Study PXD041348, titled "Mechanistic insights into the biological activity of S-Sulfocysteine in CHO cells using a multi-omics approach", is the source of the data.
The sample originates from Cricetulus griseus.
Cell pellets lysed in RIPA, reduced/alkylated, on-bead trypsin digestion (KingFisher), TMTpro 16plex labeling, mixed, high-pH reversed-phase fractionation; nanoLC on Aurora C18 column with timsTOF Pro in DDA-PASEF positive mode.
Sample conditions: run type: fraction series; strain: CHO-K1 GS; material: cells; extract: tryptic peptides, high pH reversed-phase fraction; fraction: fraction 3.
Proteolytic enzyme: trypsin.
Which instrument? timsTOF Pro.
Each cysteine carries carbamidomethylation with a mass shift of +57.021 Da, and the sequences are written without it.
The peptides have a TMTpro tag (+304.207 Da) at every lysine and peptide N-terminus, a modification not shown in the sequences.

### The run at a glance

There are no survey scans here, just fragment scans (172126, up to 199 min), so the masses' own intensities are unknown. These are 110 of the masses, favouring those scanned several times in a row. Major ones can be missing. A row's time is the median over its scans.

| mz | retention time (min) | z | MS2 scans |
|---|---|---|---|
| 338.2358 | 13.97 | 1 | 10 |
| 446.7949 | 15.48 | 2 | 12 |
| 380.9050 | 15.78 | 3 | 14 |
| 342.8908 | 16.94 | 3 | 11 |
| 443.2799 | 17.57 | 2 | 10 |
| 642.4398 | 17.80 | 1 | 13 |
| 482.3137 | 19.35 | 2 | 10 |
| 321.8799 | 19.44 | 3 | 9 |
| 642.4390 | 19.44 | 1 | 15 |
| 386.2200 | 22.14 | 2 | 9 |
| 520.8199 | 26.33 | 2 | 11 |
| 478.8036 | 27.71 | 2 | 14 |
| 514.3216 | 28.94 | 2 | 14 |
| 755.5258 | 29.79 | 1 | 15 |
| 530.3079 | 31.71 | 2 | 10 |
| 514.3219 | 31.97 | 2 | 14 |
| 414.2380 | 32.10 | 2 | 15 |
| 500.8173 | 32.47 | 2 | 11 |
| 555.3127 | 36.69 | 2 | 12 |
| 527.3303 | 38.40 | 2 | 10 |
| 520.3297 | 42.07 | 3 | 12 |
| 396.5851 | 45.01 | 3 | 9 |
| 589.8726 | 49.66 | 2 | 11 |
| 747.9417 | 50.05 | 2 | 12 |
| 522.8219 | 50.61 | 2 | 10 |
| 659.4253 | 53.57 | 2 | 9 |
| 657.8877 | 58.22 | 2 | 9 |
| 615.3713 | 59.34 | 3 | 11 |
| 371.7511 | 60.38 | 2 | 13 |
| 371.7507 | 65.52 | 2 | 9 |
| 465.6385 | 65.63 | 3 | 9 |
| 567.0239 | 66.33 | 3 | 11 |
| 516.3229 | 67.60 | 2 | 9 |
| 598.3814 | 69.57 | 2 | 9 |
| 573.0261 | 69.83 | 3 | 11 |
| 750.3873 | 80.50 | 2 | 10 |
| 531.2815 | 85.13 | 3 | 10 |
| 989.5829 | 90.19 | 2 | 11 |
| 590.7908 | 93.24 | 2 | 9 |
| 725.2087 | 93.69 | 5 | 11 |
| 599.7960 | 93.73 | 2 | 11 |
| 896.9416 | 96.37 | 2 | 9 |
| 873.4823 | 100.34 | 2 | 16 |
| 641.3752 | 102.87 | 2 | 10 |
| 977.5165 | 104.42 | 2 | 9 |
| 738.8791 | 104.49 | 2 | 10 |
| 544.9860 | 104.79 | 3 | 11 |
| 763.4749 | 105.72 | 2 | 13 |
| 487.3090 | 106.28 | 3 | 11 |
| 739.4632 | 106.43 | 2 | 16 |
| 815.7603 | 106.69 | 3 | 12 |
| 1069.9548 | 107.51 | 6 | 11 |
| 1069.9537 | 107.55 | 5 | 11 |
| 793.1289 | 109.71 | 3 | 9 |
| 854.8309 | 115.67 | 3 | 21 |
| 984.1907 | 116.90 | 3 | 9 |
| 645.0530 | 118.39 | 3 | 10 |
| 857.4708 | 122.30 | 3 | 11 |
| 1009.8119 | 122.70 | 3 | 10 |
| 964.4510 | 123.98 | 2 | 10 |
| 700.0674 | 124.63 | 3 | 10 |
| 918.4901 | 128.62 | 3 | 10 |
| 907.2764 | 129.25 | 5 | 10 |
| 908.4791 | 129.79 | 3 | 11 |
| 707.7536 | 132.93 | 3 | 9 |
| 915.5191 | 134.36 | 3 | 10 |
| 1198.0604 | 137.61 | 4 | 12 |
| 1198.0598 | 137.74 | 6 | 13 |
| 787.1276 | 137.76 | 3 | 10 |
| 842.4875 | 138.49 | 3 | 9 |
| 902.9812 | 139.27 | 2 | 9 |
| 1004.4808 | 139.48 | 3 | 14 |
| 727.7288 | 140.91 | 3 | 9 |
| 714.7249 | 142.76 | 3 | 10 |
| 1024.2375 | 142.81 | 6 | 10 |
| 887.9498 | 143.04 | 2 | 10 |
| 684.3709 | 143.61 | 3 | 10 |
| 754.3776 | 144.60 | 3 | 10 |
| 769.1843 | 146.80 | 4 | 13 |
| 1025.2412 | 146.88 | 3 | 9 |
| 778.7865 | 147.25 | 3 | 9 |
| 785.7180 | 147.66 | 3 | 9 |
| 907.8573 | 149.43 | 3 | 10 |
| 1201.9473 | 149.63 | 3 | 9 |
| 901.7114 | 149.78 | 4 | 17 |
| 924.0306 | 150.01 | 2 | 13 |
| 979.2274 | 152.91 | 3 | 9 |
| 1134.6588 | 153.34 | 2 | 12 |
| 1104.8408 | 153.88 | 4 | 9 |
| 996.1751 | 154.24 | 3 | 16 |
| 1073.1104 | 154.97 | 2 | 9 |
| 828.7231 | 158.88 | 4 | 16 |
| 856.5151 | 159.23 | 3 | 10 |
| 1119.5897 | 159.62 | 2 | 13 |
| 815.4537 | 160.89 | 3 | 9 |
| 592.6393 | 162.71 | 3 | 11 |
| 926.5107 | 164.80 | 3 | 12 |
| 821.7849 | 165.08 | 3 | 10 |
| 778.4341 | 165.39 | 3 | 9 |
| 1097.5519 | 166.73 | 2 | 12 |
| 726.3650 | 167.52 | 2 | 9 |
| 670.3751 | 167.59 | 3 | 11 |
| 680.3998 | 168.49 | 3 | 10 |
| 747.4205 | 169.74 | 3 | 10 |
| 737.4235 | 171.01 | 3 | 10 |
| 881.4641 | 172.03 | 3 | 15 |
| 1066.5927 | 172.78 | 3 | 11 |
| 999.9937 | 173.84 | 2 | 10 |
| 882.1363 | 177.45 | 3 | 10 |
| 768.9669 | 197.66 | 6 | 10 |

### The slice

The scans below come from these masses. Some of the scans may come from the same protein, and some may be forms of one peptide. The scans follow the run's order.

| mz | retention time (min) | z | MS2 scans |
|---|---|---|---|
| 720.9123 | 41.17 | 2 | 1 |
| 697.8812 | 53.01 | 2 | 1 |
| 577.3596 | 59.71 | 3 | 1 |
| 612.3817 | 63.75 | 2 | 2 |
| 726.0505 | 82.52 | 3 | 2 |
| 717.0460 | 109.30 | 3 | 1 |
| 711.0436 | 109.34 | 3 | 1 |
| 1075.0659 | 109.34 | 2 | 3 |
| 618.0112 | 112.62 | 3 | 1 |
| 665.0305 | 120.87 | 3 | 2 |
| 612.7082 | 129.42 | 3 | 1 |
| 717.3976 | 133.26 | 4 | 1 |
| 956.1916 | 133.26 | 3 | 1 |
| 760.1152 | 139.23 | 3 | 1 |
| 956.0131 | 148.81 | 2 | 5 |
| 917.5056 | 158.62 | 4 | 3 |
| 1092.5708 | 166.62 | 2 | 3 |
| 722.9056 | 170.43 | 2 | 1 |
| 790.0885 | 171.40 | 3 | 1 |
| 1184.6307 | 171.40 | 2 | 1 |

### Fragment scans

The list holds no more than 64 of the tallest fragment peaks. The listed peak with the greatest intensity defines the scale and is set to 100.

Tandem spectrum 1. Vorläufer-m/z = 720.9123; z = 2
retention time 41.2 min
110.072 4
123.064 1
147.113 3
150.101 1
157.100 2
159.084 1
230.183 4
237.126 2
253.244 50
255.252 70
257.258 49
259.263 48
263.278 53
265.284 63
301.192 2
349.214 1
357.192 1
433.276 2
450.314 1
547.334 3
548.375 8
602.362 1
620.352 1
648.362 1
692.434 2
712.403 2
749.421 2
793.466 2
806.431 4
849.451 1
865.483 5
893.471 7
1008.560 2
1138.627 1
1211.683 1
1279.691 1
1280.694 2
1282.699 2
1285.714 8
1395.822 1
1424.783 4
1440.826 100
Annotated peaks: y2 = 548.375 | y4 = 692.434 | y5 = 793.466 | y7 = 1008.560 | b1 = 433.276 | b3 = 648.362 | b4 = 749.421 | b5 = 806.431 | b6 = 893.471 | precursor-NH3²⁺ = 712.403
ID: QNTTGSPK
Chance of being right: 0.90
Also possible: none close
Protein: Partitioning defective 3 homolog (Pard3, A0A9J7JBL4)

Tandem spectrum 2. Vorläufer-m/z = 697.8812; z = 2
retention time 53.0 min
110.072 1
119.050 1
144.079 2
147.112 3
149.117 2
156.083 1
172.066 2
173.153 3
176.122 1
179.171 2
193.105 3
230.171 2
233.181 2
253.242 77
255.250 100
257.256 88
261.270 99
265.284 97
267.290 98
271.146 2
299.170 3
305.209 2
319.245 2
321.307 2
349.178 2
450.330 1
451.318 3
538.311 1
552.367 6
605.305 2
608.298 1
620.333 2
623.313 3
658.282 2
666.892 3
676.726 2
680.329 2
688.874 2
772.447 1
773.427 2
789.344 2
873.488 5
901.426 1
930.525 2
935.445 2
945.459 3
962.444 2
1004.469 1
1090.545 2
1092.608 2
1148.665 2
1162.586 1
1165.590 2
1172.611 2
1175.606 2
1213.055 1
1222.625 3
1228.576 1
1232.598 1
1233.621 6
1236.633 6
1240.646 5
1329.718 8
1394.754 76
Annotated peaks: y1 = 451.318 | y2 = 552.367 | y4 = 772.447 | y5 = 873.488 | y6 = 930.525 | b3 = 623.313 | b4 = 680.329 | b3-H2O = 605.305 | precursor-H2O²⁺ = 688.874 | precursor = 1394.754
ID: CGTGYTK
Chance of being right: 0.90
Also possible: none close
Protein: Actin-related protein 3 (Actr3, G3GZE6)

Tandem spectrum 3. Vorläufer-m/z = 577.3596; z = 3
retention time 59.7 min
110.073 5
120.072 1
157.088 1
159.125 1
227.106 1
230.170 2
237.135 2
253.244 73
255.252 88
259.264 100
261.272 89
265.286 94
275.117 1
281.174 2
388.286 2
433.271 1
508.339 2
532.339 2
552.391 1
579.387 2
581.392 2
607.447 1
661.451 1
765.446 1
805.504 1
Annotated peaks: none
ID: no reliable match

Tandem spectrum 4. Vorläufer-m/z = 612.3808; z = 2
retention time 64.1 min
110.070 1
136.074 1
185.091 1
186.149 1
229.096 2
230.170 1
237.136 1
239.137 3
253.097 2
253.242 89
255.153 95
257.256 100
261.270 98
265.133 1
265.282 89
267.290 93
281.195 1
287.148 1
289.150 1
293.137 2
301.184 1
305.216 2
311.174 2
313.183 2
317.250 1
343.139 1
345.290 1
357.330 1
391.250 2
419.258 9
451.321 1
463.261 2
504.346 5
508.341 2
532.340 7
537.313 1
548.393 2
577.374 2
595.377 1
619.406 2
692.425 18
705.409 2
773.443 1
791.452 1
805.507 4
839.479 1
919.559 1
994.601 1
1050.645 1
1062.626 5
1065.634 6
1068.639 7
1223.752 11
Annotated peaks: y1 = 451.321 | y2 = 508.341 | y3 = 595.377 | y4 = 692.425 | b3 = 532.340 | b6 = 773.443 | a3 = 504.346 | precursor = 1223.752 | cleaved tag = 305.216
ID: GAVPSGK
Chance of being right: 0.60
Also possible: none close
Protein: Transcriptional-regulating factor 1 isoform X1 (Trerf1, A0A9J7F112), if the peptide is right

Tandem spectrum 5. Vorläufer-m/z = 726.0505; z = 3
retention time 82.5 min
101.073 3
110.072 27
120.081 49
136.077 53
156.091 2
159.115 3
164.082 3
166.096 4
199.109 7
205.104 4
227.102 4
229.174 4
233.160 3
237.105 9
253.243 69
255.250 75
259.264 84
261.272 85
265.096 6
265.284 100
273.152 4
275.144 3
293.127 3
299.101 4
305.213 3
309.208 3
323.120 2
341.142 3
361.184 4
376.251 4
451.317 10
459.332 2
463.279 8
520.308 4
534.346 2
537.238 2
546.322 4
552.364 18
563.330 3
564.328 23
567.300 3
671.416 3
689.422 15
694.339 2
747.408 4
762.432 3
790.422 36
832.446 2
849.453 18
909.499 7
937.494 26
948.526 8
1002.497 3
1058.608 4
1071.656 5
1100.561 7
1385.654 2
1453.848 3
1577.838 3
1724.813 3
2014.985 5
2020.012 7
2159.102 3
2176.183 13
Annotated peaks: y1 = 451.317 | y2 = 552.364 | y3 = 689.422 | y4 = 849.453 | y5 = 948.526 | b1 = 376.251 | b2 = 463.279 | b3 = 564.328 | b5 = 790.422 | b6 = 937.494 | b7 = 1100.561 | y3-H2O = 671.416 | b3-H2O = 546.322 | a5 = 762.432 | a6 = 909.499 | immonium H = 110.072 | immonium F = 120.081 | immonium Y = 136.077 | cleaved tag = 305.213
ID: ASTPEFYQVCHTK
Chance of being right: 0.99
Also possible: none close
Protein: Actin-related protein 3 (Actr3, G3GZE6)

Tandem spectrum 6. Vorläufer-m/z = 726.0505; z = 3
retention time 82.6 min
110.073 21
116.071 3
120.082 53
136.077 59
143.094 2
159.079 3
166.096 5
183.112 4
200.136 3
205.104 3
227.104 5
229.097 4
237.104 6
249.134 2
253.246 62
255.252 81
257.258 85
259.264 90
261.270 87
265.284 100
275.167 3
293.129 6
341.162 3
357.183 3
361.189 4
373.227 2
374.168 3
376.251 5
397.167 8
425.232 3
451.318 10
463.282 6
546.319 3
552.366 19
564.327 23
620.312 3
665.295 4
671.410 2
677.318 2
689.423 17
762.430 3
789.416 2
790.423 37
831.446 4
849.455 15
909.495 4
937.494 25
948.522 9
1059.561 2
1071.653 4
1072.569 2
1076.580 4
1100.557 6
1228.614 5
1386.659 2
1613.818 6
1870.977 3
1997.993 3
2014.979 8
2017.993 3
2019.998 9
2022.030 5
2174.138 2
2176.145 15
The same precursor as scan 5 and at about the same time. Recurring here: scan 5's b5, b6, b7, y1, y2, y3, y4 and y5.
Annotated peaks: y1 = 451.318 | y2 = 552.366 | y3 = 689.423 | y4 = 849.455 | y4²⁺ = 425.232 | y5 = 948.522 | y6 = 1076.580 | b1 = 376.251 | b2 = 463.282 | b3 = 564.327 | b5 = 790.423 | b6 = 937.494 | b7 = 1100.557 | b8 = 1228.614 | y3-H2O = 671.410 | y4-H2O = 831.446 | y6-NH3 = 1059.561 | b3-H2O = 546.319 | a5 = 762.430 | a6 = 909.495 | PEF internal = 374.168 | VCH internal = 397.167 | PEFYQ internal = 665.295 | immonium H = 110.073 | immonium F = 120.082 | immonium Y = 136.077
ID: ASTPEFYQVCHTK
Chance of being right: 0.99
Also possible: none close
Protein: Actin-related protein 3 (Actr3, G3GZE6)

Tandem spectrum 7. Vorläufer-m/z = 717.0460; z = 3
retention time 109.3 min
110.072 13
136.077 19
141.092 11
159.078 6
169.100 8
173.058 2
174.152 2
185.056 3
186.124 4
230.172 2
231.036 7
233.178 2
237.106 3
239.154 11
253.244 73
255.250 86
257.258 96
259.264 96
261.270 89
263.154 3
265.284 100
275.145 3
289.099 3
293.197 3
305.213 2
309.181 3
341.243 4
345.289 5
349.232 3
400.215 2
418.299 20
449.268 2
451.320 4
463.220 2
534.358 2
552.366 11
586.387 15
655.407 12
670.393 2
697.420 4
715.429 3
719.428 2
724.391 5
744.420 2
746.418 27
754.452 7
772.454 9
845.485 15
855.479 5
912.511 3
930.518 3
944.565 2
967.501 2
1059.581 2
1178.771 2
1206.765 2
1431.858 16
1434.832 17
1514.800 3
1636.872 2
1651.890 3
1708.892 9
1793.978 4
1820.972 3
Relative to scan 2, this peptide measures about 754.37 Da heavier. Shared peaks include that scan's y1, y2, y4 and y6.
Annotated peaks: y1 = 451.320 | y2 = 552.366 | y3 = 715.429 | y4 = 772.454 | y6 = 930.518 | b1 = 418.299 | b3 = 586.387 | b4 = 746.418 | b5 = 845.485 | b7 = 1059.581 | y2-H2O = 534.358 | y3-H2O = 697.420 | y6-H2O = 912.511 | immonium Y = 136.077 | cleaved tag = 305.213
ID: LPACVVDCGTGYTK
Chance of being right: 0.99
Also possible: none close
Protein: Actin-related protein 3 (Actr3, G3GZE6)

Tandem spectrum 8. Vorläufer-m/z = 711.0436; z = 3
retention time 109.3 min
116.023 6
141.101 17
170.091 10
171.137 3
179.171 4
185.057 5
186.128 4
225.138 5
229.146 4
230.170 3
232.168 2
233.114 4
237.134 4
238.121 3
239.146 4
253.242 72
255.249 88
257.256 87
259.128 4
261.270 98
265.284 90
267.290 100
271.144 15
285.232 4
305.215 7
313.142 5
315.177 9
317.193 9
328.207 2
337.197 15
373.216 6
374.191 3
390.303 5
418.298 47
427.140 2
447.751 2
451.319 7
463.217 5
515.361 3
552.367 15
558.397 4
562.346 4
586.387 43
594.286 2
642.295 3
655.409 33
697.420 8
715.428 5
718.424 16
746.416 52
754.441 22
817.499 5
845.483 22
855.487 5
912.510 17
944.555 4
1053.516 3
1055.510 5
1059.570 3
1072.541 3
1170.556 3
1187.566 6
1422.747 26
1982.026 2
Annotated peaks: none
ID: none found

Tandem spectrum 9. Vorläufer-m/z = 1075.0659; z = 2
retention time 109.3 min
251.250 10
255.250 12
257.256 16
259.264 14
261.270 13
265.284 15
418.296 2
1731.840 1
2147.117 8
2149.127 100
Annotated peaks: y13 = 1731.840 | b1 = 418.296 | precursor = 2149.127
ID: LPACVVDCGTGYTK
Chance of being right: 0.60
Also possible: none close
Protein: Actin-related protein 3 (Actr3, G3GZE6), if the peptide is right

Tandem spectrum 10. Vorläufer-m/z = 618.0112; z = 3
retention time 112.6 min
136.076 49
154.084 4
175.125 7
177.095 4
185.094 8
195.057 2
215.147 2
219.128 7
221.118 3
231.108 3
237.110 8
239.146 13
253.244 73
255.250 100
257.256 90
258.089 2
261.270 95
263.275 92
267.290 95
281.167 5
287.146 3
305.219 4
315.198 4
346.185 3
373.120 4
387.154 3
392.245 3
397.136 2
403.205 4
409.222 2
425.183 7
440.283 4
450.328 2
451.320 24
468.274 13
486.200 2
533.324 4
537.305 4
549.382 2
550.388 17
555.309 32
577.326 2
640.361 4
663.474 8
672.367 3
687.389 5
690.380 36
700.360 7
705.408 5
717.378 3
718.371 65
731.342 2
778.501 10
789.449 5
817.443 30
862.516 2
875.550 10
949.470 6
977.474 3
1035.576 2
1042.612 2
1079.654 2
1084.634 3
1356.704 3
Annotated peaks: y1 = 451.320 | y2 = 550.388 | y3 = 663.474 | y4 = 778.501 | y5 = 875.550 | y6 = 1035.576 | b1 = 468.274 | b2 = 555.309 | b3 = 718.371 | b4 = 817.443 | b5 = 977.474 | y8-H2O²⁺ = 640.361 | b2-H2O = 537.305 | b3-H2O = 700.360 | a1 = 440.283 | a3 = 690.380 | a4 = 789.449 | a5 = 949.470 | CPD internal = 373.120 | CPDL internal = 486.200 | immonium Y = 136.076
ID: YSYVCPDLVK
Chance of being right: 0.99
Also possible: none close
Protein: Actin-related protein 3 (Actr3, G3GZE6)

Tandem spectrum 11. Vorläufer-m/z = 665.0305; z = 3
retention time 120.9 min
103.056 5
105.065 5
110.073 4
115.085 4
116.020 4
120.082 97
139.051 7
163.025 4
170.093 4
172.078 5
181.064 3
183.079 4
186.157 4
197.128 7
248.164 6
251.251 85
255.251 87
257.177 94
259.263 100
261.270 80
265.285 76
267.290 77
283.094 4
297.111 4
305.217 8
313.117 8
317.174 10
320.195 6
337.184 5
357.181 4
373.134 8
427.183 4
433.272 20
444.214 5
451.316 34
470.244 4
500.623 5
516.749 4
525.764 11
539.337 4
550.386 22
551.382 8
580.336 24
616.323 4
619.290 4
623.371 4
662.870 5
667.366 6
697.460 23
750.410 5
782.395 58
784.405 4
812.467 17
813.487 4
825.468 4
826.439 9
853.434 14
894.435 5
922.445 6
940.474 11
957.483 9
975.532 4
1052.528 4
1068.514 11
Annotated peaks: y1 = 451.316 | y2 = 550.386 | y3 = 697.460 | y4 = 812.467 | b1 = 433.272 | b2 = 580.336 | b3 = 667.366 | b4 = 782.395 | b5 = 853.434 | b6 = 940.474 | b7 = 1068.514 | b6-H2O = 922.445 | immonium F = 120.082
ID: QFSDASQLDFVK
Chance of being right: 0.99
Also possible: none close
Protein: Partitioning defective 3 homolog (Pard3, A0A9J7JBL4)

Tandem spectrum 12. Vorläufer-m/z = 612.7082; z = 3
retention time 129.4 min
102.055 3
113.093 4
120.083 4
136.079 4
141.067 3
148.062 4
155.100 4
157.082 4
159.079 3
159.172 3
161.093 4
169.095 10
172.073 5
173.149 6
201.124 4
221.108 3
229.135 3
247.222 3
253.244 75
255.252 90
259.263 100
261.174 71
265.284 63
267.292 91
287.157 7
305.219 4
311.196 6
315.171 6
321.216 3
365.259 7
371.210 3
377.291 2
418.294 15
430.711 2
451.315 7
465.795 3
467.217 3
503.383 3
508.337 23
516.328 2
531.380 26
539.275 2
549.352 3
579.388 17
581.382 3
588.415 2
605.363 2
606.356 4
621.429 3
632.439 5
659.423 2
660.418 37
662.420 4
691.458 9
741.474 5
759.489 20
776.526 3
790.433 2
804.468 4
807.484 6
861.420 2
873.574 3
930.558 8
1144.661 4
Annotated peaks: y1 = 451.315 | y2 = 508.337 | y3 = 579.388 | y5 = 807.484 | b1 = 418.294 | b2 = 531.380 | b3 = 660.418 | b4 = 759.489 | b6 = 930.558 | b8 = 1144.661 | b4-H2O = 741.474 | a2 = 503.383 | a3 = 632.439 | immonium E = 102.055
ID: LIEVNGVDLAGK
Chance of being right: 0.99
Also possible: none close
Protein: Partitioning defective 3 homolog (Pard3, A0A9J7JBL4)

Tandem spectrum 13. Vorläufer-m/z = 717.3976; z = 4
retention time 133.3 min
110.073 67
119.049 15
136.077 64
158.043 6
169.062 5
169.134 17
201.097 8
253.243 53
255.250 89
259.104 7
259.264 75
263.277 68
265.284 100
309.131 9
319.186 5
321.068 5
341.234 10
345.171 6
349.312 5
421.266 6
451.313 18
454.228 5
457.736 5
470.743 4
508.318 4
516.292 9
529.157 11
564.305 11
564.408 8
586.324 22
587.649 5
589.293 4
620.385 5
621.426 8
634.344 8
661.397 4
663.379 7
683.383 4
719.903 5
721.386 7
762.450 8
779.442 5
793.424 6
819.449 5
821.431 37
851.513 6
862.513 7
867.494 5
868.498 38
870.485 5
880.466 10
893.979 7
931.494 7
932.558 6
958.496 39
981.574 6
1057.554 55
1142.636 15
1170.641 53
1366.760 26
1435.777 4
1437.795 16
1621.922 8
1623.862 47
Annotated peaks: y1 = 451.313 | y2 = 564.408 | y5 = 868.498 | y6 = 981.574 | b3 = 564.305 | b6 = 821.431 | b7 = 958.496 | b8 = 1057.554 | b9 = 1170.641 | b10²⁺ = 634.344 | b11 = 1366.760 | b12 = 1437.795 | b14 = 1623.862 | b15²⁺ = 893.979 | b7-H2O²⁺ = 470.743 | a2 = 421.266 | PVAEG internal = 454.228 | immonium H = 110.073 | immonium Y = 136.077
ID: SGDGVTHVIPVAEGYVIGSCIK
Chance of being right: 0.99
Also possible: none close
Protein: Actin-related protein 3 (Actr3, G3GZE6)

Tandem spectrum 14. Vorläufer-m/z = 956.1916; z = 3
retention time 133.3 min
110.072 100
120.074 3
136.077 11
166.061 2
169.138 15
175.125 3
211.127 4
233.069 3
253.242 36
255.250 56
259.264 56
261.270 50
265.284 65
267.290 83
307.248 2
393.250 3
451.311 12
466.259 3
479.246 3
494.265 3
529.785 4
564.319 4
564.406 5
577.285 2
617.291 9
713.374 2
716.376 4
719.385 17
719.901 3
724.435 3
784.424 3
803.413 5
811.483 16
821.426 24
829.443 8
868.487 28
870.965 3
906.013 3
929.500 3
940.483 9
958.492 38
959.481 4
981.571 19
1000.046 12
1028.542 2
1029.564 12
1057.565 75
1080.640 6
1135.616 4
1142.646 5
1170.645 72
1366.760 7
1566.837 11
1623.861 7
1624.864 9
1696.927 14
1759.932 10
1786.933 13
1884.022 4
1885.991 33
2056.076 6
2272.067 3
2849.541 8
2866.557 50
The same neutral mass as scan 13, at another charge and at about the same time. Shared peaks include scan 13's b7, b8, b9, b11, b14, y2, y5 and y6.
Annotated peaks: y2 = 564.406 | y3 = 724.435 | y5 = 868.487 | y6 = 981.571 | y7 = 1080.640 | y13 = 1696.927 | b6 = 821.426 | b7 = 958.492 | b8 = 1057.565 | b9 = 1170.645 | b11 = 1366.760 | b13 = 1566.837 | b14 = 1623.861 | b15 = 1786.933 | b16 = 1885.991 | b17²⁺ = 1000.046 | b18 = 2056.076 | b18²⁺ = 1028.542 | b6-H2O = 803.413 | b7-H2O = 940.483 | a8 = 1029.564 | a9 = 1142.646 | precursor = 2866.557 | PVAEGY internal = 617.291 | immonium H = 110.072 | immonium Y = 136.077 | b14 13C = 1624.864
ID: SGDGVTHVIPVAEGYVIGSCIK
Chance of being right: 0.99
Also possible: none close
Protein: Actin-related protein 3 (Actr3, G3GZE6)

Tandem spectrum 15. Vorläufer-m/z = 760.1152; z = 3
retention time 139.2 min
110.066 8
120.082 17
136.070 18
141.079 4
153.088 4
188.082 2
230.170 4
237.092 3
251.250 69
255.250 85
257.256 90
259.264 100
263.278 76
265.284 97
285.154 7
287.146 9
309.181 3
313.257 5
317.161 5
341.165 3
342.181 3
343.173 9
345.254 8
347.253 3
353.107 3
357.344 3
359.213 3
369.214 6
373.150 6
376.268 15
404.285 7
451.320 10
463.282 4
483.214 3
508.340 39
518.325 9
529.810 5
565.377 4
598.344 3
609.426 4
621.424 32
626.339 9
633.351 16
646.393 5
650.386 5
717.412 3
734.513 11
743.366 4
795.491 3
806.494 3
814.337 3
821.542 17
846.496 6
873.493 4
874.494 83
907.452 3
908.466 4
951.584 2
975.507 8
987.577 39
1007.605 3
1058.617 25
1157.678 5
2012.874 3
Annotated peaks: y1 = 451.320 | y2 = 508.340 | y3 = 621.424 | y4 = 734.513 | y5 = 821.542 | y7 = 1007.605 | b1 = 404.285 | b2 = 518.325 | b3 = 633.351 | b5 = 874.494 | b6 = 987.577 | b7 = 1058.617 | b8 = 1157.678 | a5 = 846.496 | AVN internal = 285.154
ID: VNDQLIAVNGESLLGK
Chance of being right: 0.99
Also possible: none close
Protein: Partitioning defective 3 homolog (Pard3, A0A9J7JBL4)

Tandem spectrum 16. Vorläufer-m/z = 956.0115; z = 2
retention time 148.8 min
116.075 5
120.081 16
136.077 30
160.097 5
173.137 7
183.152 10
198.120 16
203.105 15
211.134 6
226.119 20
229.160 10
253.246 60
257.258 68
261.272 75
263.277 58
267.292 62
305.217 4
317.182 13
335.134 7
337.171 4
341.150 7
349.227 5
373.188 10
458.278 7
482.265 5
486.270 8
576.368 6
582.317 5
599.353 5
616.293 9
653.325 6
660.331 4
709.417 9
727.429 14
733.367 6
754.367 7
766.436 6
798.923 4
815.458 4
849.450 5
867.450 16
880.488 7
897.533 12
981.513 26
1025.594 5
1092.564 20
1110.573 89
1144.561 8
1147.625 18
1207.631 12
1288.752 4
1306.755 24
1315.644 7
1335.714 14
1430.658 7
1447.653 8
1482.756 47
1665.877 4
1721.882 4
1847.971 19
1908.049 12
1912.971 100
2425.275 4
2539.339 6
Annotated peaks: y2 = 203.105 | b4 = 709.417 | b5 = 766.436 | b6 = 880.488 | b7 = 981.513 | b8 = 1110.573 | b9 = 1207.631 | b11 = 1482.756 | b8-H2O = 1092.564 | PQF internal = 373.188 | PQFI internal = 486.270 | PQFII internal = 599.353 | immonium F = 120.081 | immonium Y = 136.077 | cleaved tag = 305.217
ID: LGYAGNTEPQFIIPS
Chance of being right: 0.99
Also possible: none close
Protein: Actin-related protein 3 (Actr3, G3GZE6)

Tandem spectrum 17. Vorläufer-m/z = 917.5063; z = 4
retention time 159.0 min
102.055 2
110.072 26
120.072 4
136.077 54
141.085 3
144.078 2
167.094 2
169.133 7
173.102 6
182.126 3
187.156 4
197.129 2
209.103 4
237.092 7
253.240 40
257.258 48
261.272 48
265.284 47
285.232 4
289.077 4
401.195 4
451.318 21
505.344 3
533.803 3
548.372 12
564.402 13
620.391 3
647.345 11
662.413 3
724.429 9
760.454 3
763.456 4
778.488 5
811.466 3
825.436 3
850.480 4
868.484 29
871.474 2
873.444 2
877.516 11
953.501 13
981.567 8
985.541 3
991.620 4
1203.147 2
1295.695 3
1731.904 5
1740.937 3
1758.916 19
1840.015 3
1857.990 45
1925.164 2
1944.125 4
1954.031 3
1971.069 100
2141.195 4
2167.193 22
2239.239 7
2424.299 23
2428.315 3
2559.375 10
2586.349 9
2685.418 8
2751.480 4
Against scan 13, the neutral mass is about 800.43 Da heavier. The peaks in common include that scan's y1, y2, y5 and y6. Moved by the same mass: that scan's b7 to 1758.916 (b15 here), b8 to 1857.990 (b16 here), b9 to 1971.069 (b17 here), b11 to 2167.193 (b19 here), b14 to 2424.299 (b22 here).
Annotated peaks: y1 = 451.318 | y2 = 564.402 | y3 = 724.429 | y4 = 811.466 | y5 = 868.484 | y6 = 981.567 | b3 = 620.391 | b6 = 877.516 | b15 = 1758.916 | b16 = 1857.990 | b17 = 1971.069 | b19 = 2167.193 | b22 = 2424.299 | y5-H2O = 850.480 | b5-H2O = 760.454 | PV-CO internal = 169.133 | PV internal = 197.129 | immonium E = 102.055 | immonium H = 110.072 | immonium Y = 136.077
ID: TLTGTVIDSGDGVTHVIPVAEGYVIGSCIK
Chance of being right: 0.90
Also possible: none close
Protein: Actin-related protein 3 (Actr3, G3GZE6)

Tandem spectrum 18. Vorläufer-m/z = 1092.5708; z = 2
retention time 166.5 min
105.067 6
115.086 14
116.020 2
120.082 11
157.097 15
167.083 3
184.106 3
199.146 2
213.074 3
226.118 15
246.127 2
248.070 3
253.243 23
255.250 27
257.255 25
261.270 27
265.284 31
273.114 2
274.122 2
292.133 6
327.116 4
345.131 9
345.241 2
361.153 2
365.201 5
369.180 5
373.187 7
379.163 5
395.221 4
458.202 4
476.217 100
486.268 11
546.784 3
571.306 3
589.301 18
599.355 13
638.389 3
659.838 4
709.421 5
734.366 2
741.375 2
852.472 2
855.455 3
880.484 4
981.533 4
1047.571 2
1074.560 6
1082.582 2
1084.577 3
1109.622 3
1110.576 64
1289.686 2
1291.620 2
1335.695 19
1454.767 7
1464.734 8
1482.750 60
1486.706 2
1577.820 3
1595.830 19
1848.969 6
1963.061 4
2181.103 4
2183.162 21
Against scan 16, this peptide measures about 273.12 Da heavier. The peaks in common include scan 16's b4, b6, b7, b8 and b11. Moved by the same mass: that scan's y2 to 476.217 (y4 here).
Annotated peaks: y2 = 292.133 | y3 = 379.163 | y4 = 476.217 | y5 = 589.301 | y9 = 1074.560 | b3 = 638.389 | b4 = 709.421 | b6 = 880.484 | b7 = 981.533 | b8 = 1110.576 | b10 = 1335.695 | b11 = 1482.750 | b12 = 1595.830 | y2-H2O = 274.122 | y3-H2O = 361.153 | y4-H2O = 458.202 | b11-H2O = 1464.734 | b12-H2O = 1577.820 | a8 = 1082.582 | a11 = 1454.767 | PQ internal = 226.118 | SC internal = 248.070 | PQF internal = 373.187 | PQFI internal = 486.268 | PQFII internal = 599.355 | immonium F = 120.082
ID: LGYAGNTEPQFIIPSCI
Chance of being right: 0.99
Also possible: none close
Protein: Actin-related protein 3 (Actr3, G3GZE6)

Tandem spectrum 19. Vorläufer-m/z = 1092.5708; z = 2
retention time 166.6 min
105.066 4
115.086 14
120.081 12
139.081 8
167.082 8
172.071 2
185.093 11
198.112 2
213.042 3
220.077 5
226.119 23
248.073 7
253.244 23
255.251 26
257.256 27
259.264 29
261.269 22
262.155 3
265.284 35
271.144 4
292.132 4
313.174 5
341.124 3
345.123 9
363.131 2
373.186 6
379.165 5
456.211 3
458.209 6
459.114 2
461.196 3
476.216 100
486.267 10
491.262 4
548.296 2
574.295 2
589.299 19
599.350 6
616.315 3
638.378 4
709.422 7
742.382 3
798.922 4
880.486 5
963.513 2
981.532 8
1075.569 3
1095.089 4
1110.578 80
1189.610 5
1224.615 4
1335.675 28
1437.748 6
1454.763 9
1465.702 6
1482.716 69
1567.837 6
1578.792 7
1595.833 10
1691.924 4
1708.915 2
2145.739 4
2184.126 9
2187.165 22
The same precursor as scan 18 and at about the same time. The peaks in common include scan 18's b7, b8, b10, b12, y2, y3, y4 and y5.
Annotated peaks: y2 = 292.132 | y3 = 379.165 | y4 = 476.216 | y5 = 589.299 | b3 = 638.378 | b4 = 709.422 | b6 = 880.486 | b7 = 981.532 | b8 = 1110.578 | b10 = 1335.675 | b12 = 1595.833 | b13 = 1708.915 | y4-H2O = 458.209 | b7-H2O = 963.513 | b9-H2O = 1189.610 | b11-NH3 = 1465.702 | b12-NH3 = 1578.792 | a12 = 1567.837 | precursor = 2184.126 | PS-H2O internal = 167.082 | GN internal = 172.071 | PS internal = 185.093 | PQ internal = 226.119 | PSC internal = 345.123 | PQF internal = 373.186 | TEPQ internal = 456.211 | PQFI internal = 486.267 | PQFII internal = 599.350 | immonium F = 120.081
ID: LGYAGNTEPQFIIPSCI
Chance of being right: 0.99
Also possible: none close
Protein: Actin-related protein 3 (Actr3, G3GZE6)

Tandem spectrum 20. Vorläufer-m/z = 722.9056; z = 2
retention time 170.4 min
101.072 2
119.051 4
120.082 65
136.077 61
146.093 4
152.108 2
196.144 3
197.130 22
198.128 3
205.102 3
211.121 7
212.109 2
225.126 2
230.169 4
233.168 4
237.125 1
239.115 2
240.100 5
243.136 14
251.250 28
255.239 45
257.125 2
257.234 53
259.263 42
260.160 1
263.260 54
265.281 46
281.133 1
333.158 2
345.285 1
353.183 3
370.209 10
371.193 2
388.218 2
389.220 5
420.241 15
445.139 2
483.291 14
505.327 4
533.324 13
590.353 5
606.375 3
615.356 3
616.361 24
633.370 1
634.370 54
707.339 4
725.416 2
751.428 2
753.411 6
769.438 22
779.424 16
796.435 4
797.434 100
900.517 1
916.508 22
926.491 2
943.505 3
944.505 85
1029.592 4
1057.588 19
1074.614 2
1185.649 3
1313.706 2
Annotated peaks: y2 = 260.160 | y3 = 388.218 | b1 = 420.241 | b2 = 533.324 | b3 = 634.370 | b4 = 797.434 | b5 = 944.505 | b6 = 1057.588 | b7 = 1185.649 | b8 = 1313.706 | y2-NH3 = 243.136 | y3-H2O = 370.209 | y3-NH3 = 371.193 | y4-H2O = 483.291 | b3-H2O = 616.361 | b4-H2O = 779.424 | b5-H2O = 926.491 | a2 = 505.327 | a3 = 606.375 | a4 = 769.438 | a5 = 916.508 | a6 = 1029.592 | QQ internal = 257.125 | FIQ internal = 389.220 | immonium Q = 101.072 | immonium F = 120.082 | immonium Y = 136.077
ID: DITYFIQQL
Chance of being right: 0.99
Also possible: none close
Protein: Actin-related protein 3 (Actr3, G3GZE6)

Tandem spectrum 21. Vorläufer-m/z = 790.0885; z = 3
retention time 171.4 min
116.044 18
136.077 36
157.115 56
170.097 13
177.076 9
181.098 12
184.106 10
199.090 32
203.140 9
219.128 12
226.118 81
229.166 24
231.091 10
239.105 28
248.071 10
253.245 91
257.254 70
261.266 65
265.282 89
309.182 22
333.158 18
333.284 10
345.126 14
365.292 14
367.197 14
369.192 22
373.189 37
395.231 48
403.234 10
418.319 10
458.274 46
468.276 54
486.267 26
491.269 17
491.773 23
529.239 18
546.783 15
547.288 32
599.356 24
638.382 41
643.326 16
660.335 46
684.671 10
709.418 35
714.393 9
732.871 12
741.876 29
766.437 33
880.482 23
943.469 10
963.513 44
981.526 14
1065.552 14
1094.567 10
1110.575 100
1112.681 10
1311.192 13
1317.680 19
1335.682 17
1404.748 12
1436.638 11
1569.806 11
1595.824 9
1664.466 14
Against scan 18, this peptide measures about 184.12 Da heavier. The peaks in common include that scan's b3, b4, b6, b7, b8, b10 and b12. Moved by the same mass: scan 18's y4 to 660.335 (y6 here).
Annotated peaks: y2 = 203.140 | y6 = 660.335 | b3 = 638.382 | b4 = 709.418 | b5 = 766.437 | b6 = 880.482 | b7 = 981.526 | b8 = 1110.575 | b10 = 1335.682 | b12 = 1595.824 | b7-H2O = 963.513 | b10-H2O = 1317.680 | PQF internal = 373.189 | PQFI internal = 486.267 | PSCIA internal = 529.239 | PQFII internal = 599.356 | immonium Y = 136.077
ID: LGYAGNTEPQFIIPSCIAI
Chance of being right: 0.99
Also possible: none close
Protein: Actin-related protein 3 (Actr3, G3GZE6)

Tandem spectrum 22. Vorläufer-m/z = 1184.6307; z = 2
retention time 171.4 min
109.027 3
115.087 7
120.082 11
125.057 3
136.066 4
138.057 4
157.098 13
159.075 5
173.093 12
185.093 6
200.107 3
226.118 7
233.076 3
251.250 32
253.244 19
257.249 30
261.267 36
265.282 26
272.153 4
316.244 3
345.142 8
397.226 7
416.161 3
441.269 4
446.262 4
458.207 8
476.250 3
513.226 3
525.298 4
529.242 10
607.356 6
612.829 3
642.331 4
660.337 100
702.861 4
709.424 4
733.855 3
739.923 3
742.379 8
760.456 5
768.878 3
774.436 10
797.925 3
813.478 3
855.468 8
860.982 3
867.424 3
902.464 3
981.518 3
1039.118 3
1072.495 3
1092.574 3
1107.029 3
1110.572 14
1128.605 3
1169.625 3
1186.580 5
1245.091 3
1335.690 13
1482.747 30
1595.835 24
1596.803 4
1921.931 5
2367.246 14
Same neutral mass as scan 21, at another charge and at about the same time. Shared peaks include scan 21's b4, b7, b8, b10, b12 and y6.
Annotated peaks: y4 = 476.250 | y6 = 660.337 | b4 = 709.424 | b7 = 981.518 | b8 = 1110.572 | b10 = 1335.690 | b11 = 1482.747 | b12 = 1595.835 | y6-H2O = 642.331 | b8-H2O = 1092.574 | NTE internal = 345.142 | IPSC internal = 458.207 | PSCIA internal = 529.242 | immonium F = 120.082
ID: LGYAGNTEPQFIIPSCIAI
Chance of being right: 0.90
Also possible: none close
Protein: Actin-related protein 3 (Actr3, G3GZE6)

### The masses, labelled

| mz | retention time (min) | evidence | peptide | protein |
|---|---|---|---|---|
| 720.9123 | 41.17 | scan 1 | QNTTGSPK | Pard3 |
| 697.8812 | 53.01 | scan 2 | CGTGYTK | Actr3 |
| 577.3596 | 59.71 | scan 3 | not assigned | - |
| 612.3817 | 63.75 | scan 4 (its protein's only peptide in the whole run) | GAVPSGK (uncertain) | Trerf1, if the peptide is right (rests on one peptide) |
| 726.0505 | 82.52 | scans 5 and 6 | ASTPEFYQVCHTK | Actr3 |
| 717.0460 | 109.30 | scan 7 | LPACVVDCGTGYTK | Actr3 |
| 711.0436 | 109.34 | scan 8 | not assigned | - |
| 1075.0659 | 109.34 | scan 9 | LPACVVDCGTGYTK (uncertain) | Actr3, if the peptide is right |
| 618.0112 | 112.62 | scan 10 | YSYVCPDLVK | Actr3 |
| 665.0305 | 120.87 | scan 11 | QFSDASQLDFVK | Pard3 |
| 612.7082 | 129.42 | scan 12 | LIEVNGVDLAGK | Pard3 |
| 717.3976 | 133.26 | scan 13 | SGDGVTHVIPVAEGYVIGSCIK | Actr3 |
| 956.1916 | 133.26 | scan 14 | SGDGVTHVIPVAEGYVIGSCIK | Actr3 |
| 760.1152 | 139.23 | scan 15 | VNDQLIAVNGESLLGK | Pard3 |
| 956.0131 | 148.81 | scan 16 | LGYAGNTEPQFIIPS | Actr3 |
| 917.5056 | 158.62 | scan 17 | TLTGTVIDSGDGVTHVIPVAEGYVIGSCIK | Actr3 |
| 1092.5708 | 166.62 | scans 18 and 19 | LGYAGNTEPQFIIPSCI | Actr3 |
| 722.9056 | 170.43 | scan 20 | DITYFIQQL | Actr3 |
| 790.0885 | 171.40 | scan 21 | LGYAGNTEPQFIIPSCIAI | Actr3 |
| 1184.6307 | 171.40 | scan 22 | LGYAGNTEPQFIIPSCIAI | Actr3 |

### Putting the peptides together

- Scans 1, 11, 12 and 15: 4 peptides of Partitioning defective 3 homolog (Pard3, A0A9J7JBL4). These scans cover residues 182-189, 511-522, 638-653 and 835-846 of its 1337 residues.
- Scans 2, 5, 6, 7, 10, 13, 14, 16, 17, 18, 19, 20, 21 and 22: 10 peptides of Actin-related protein 3 (Actr3, G3GZE6). These scans cover residues 5-37, 162-191, 199-207, 231-240 and 385-397 of its 418 residues. Scan 9 may belong here too.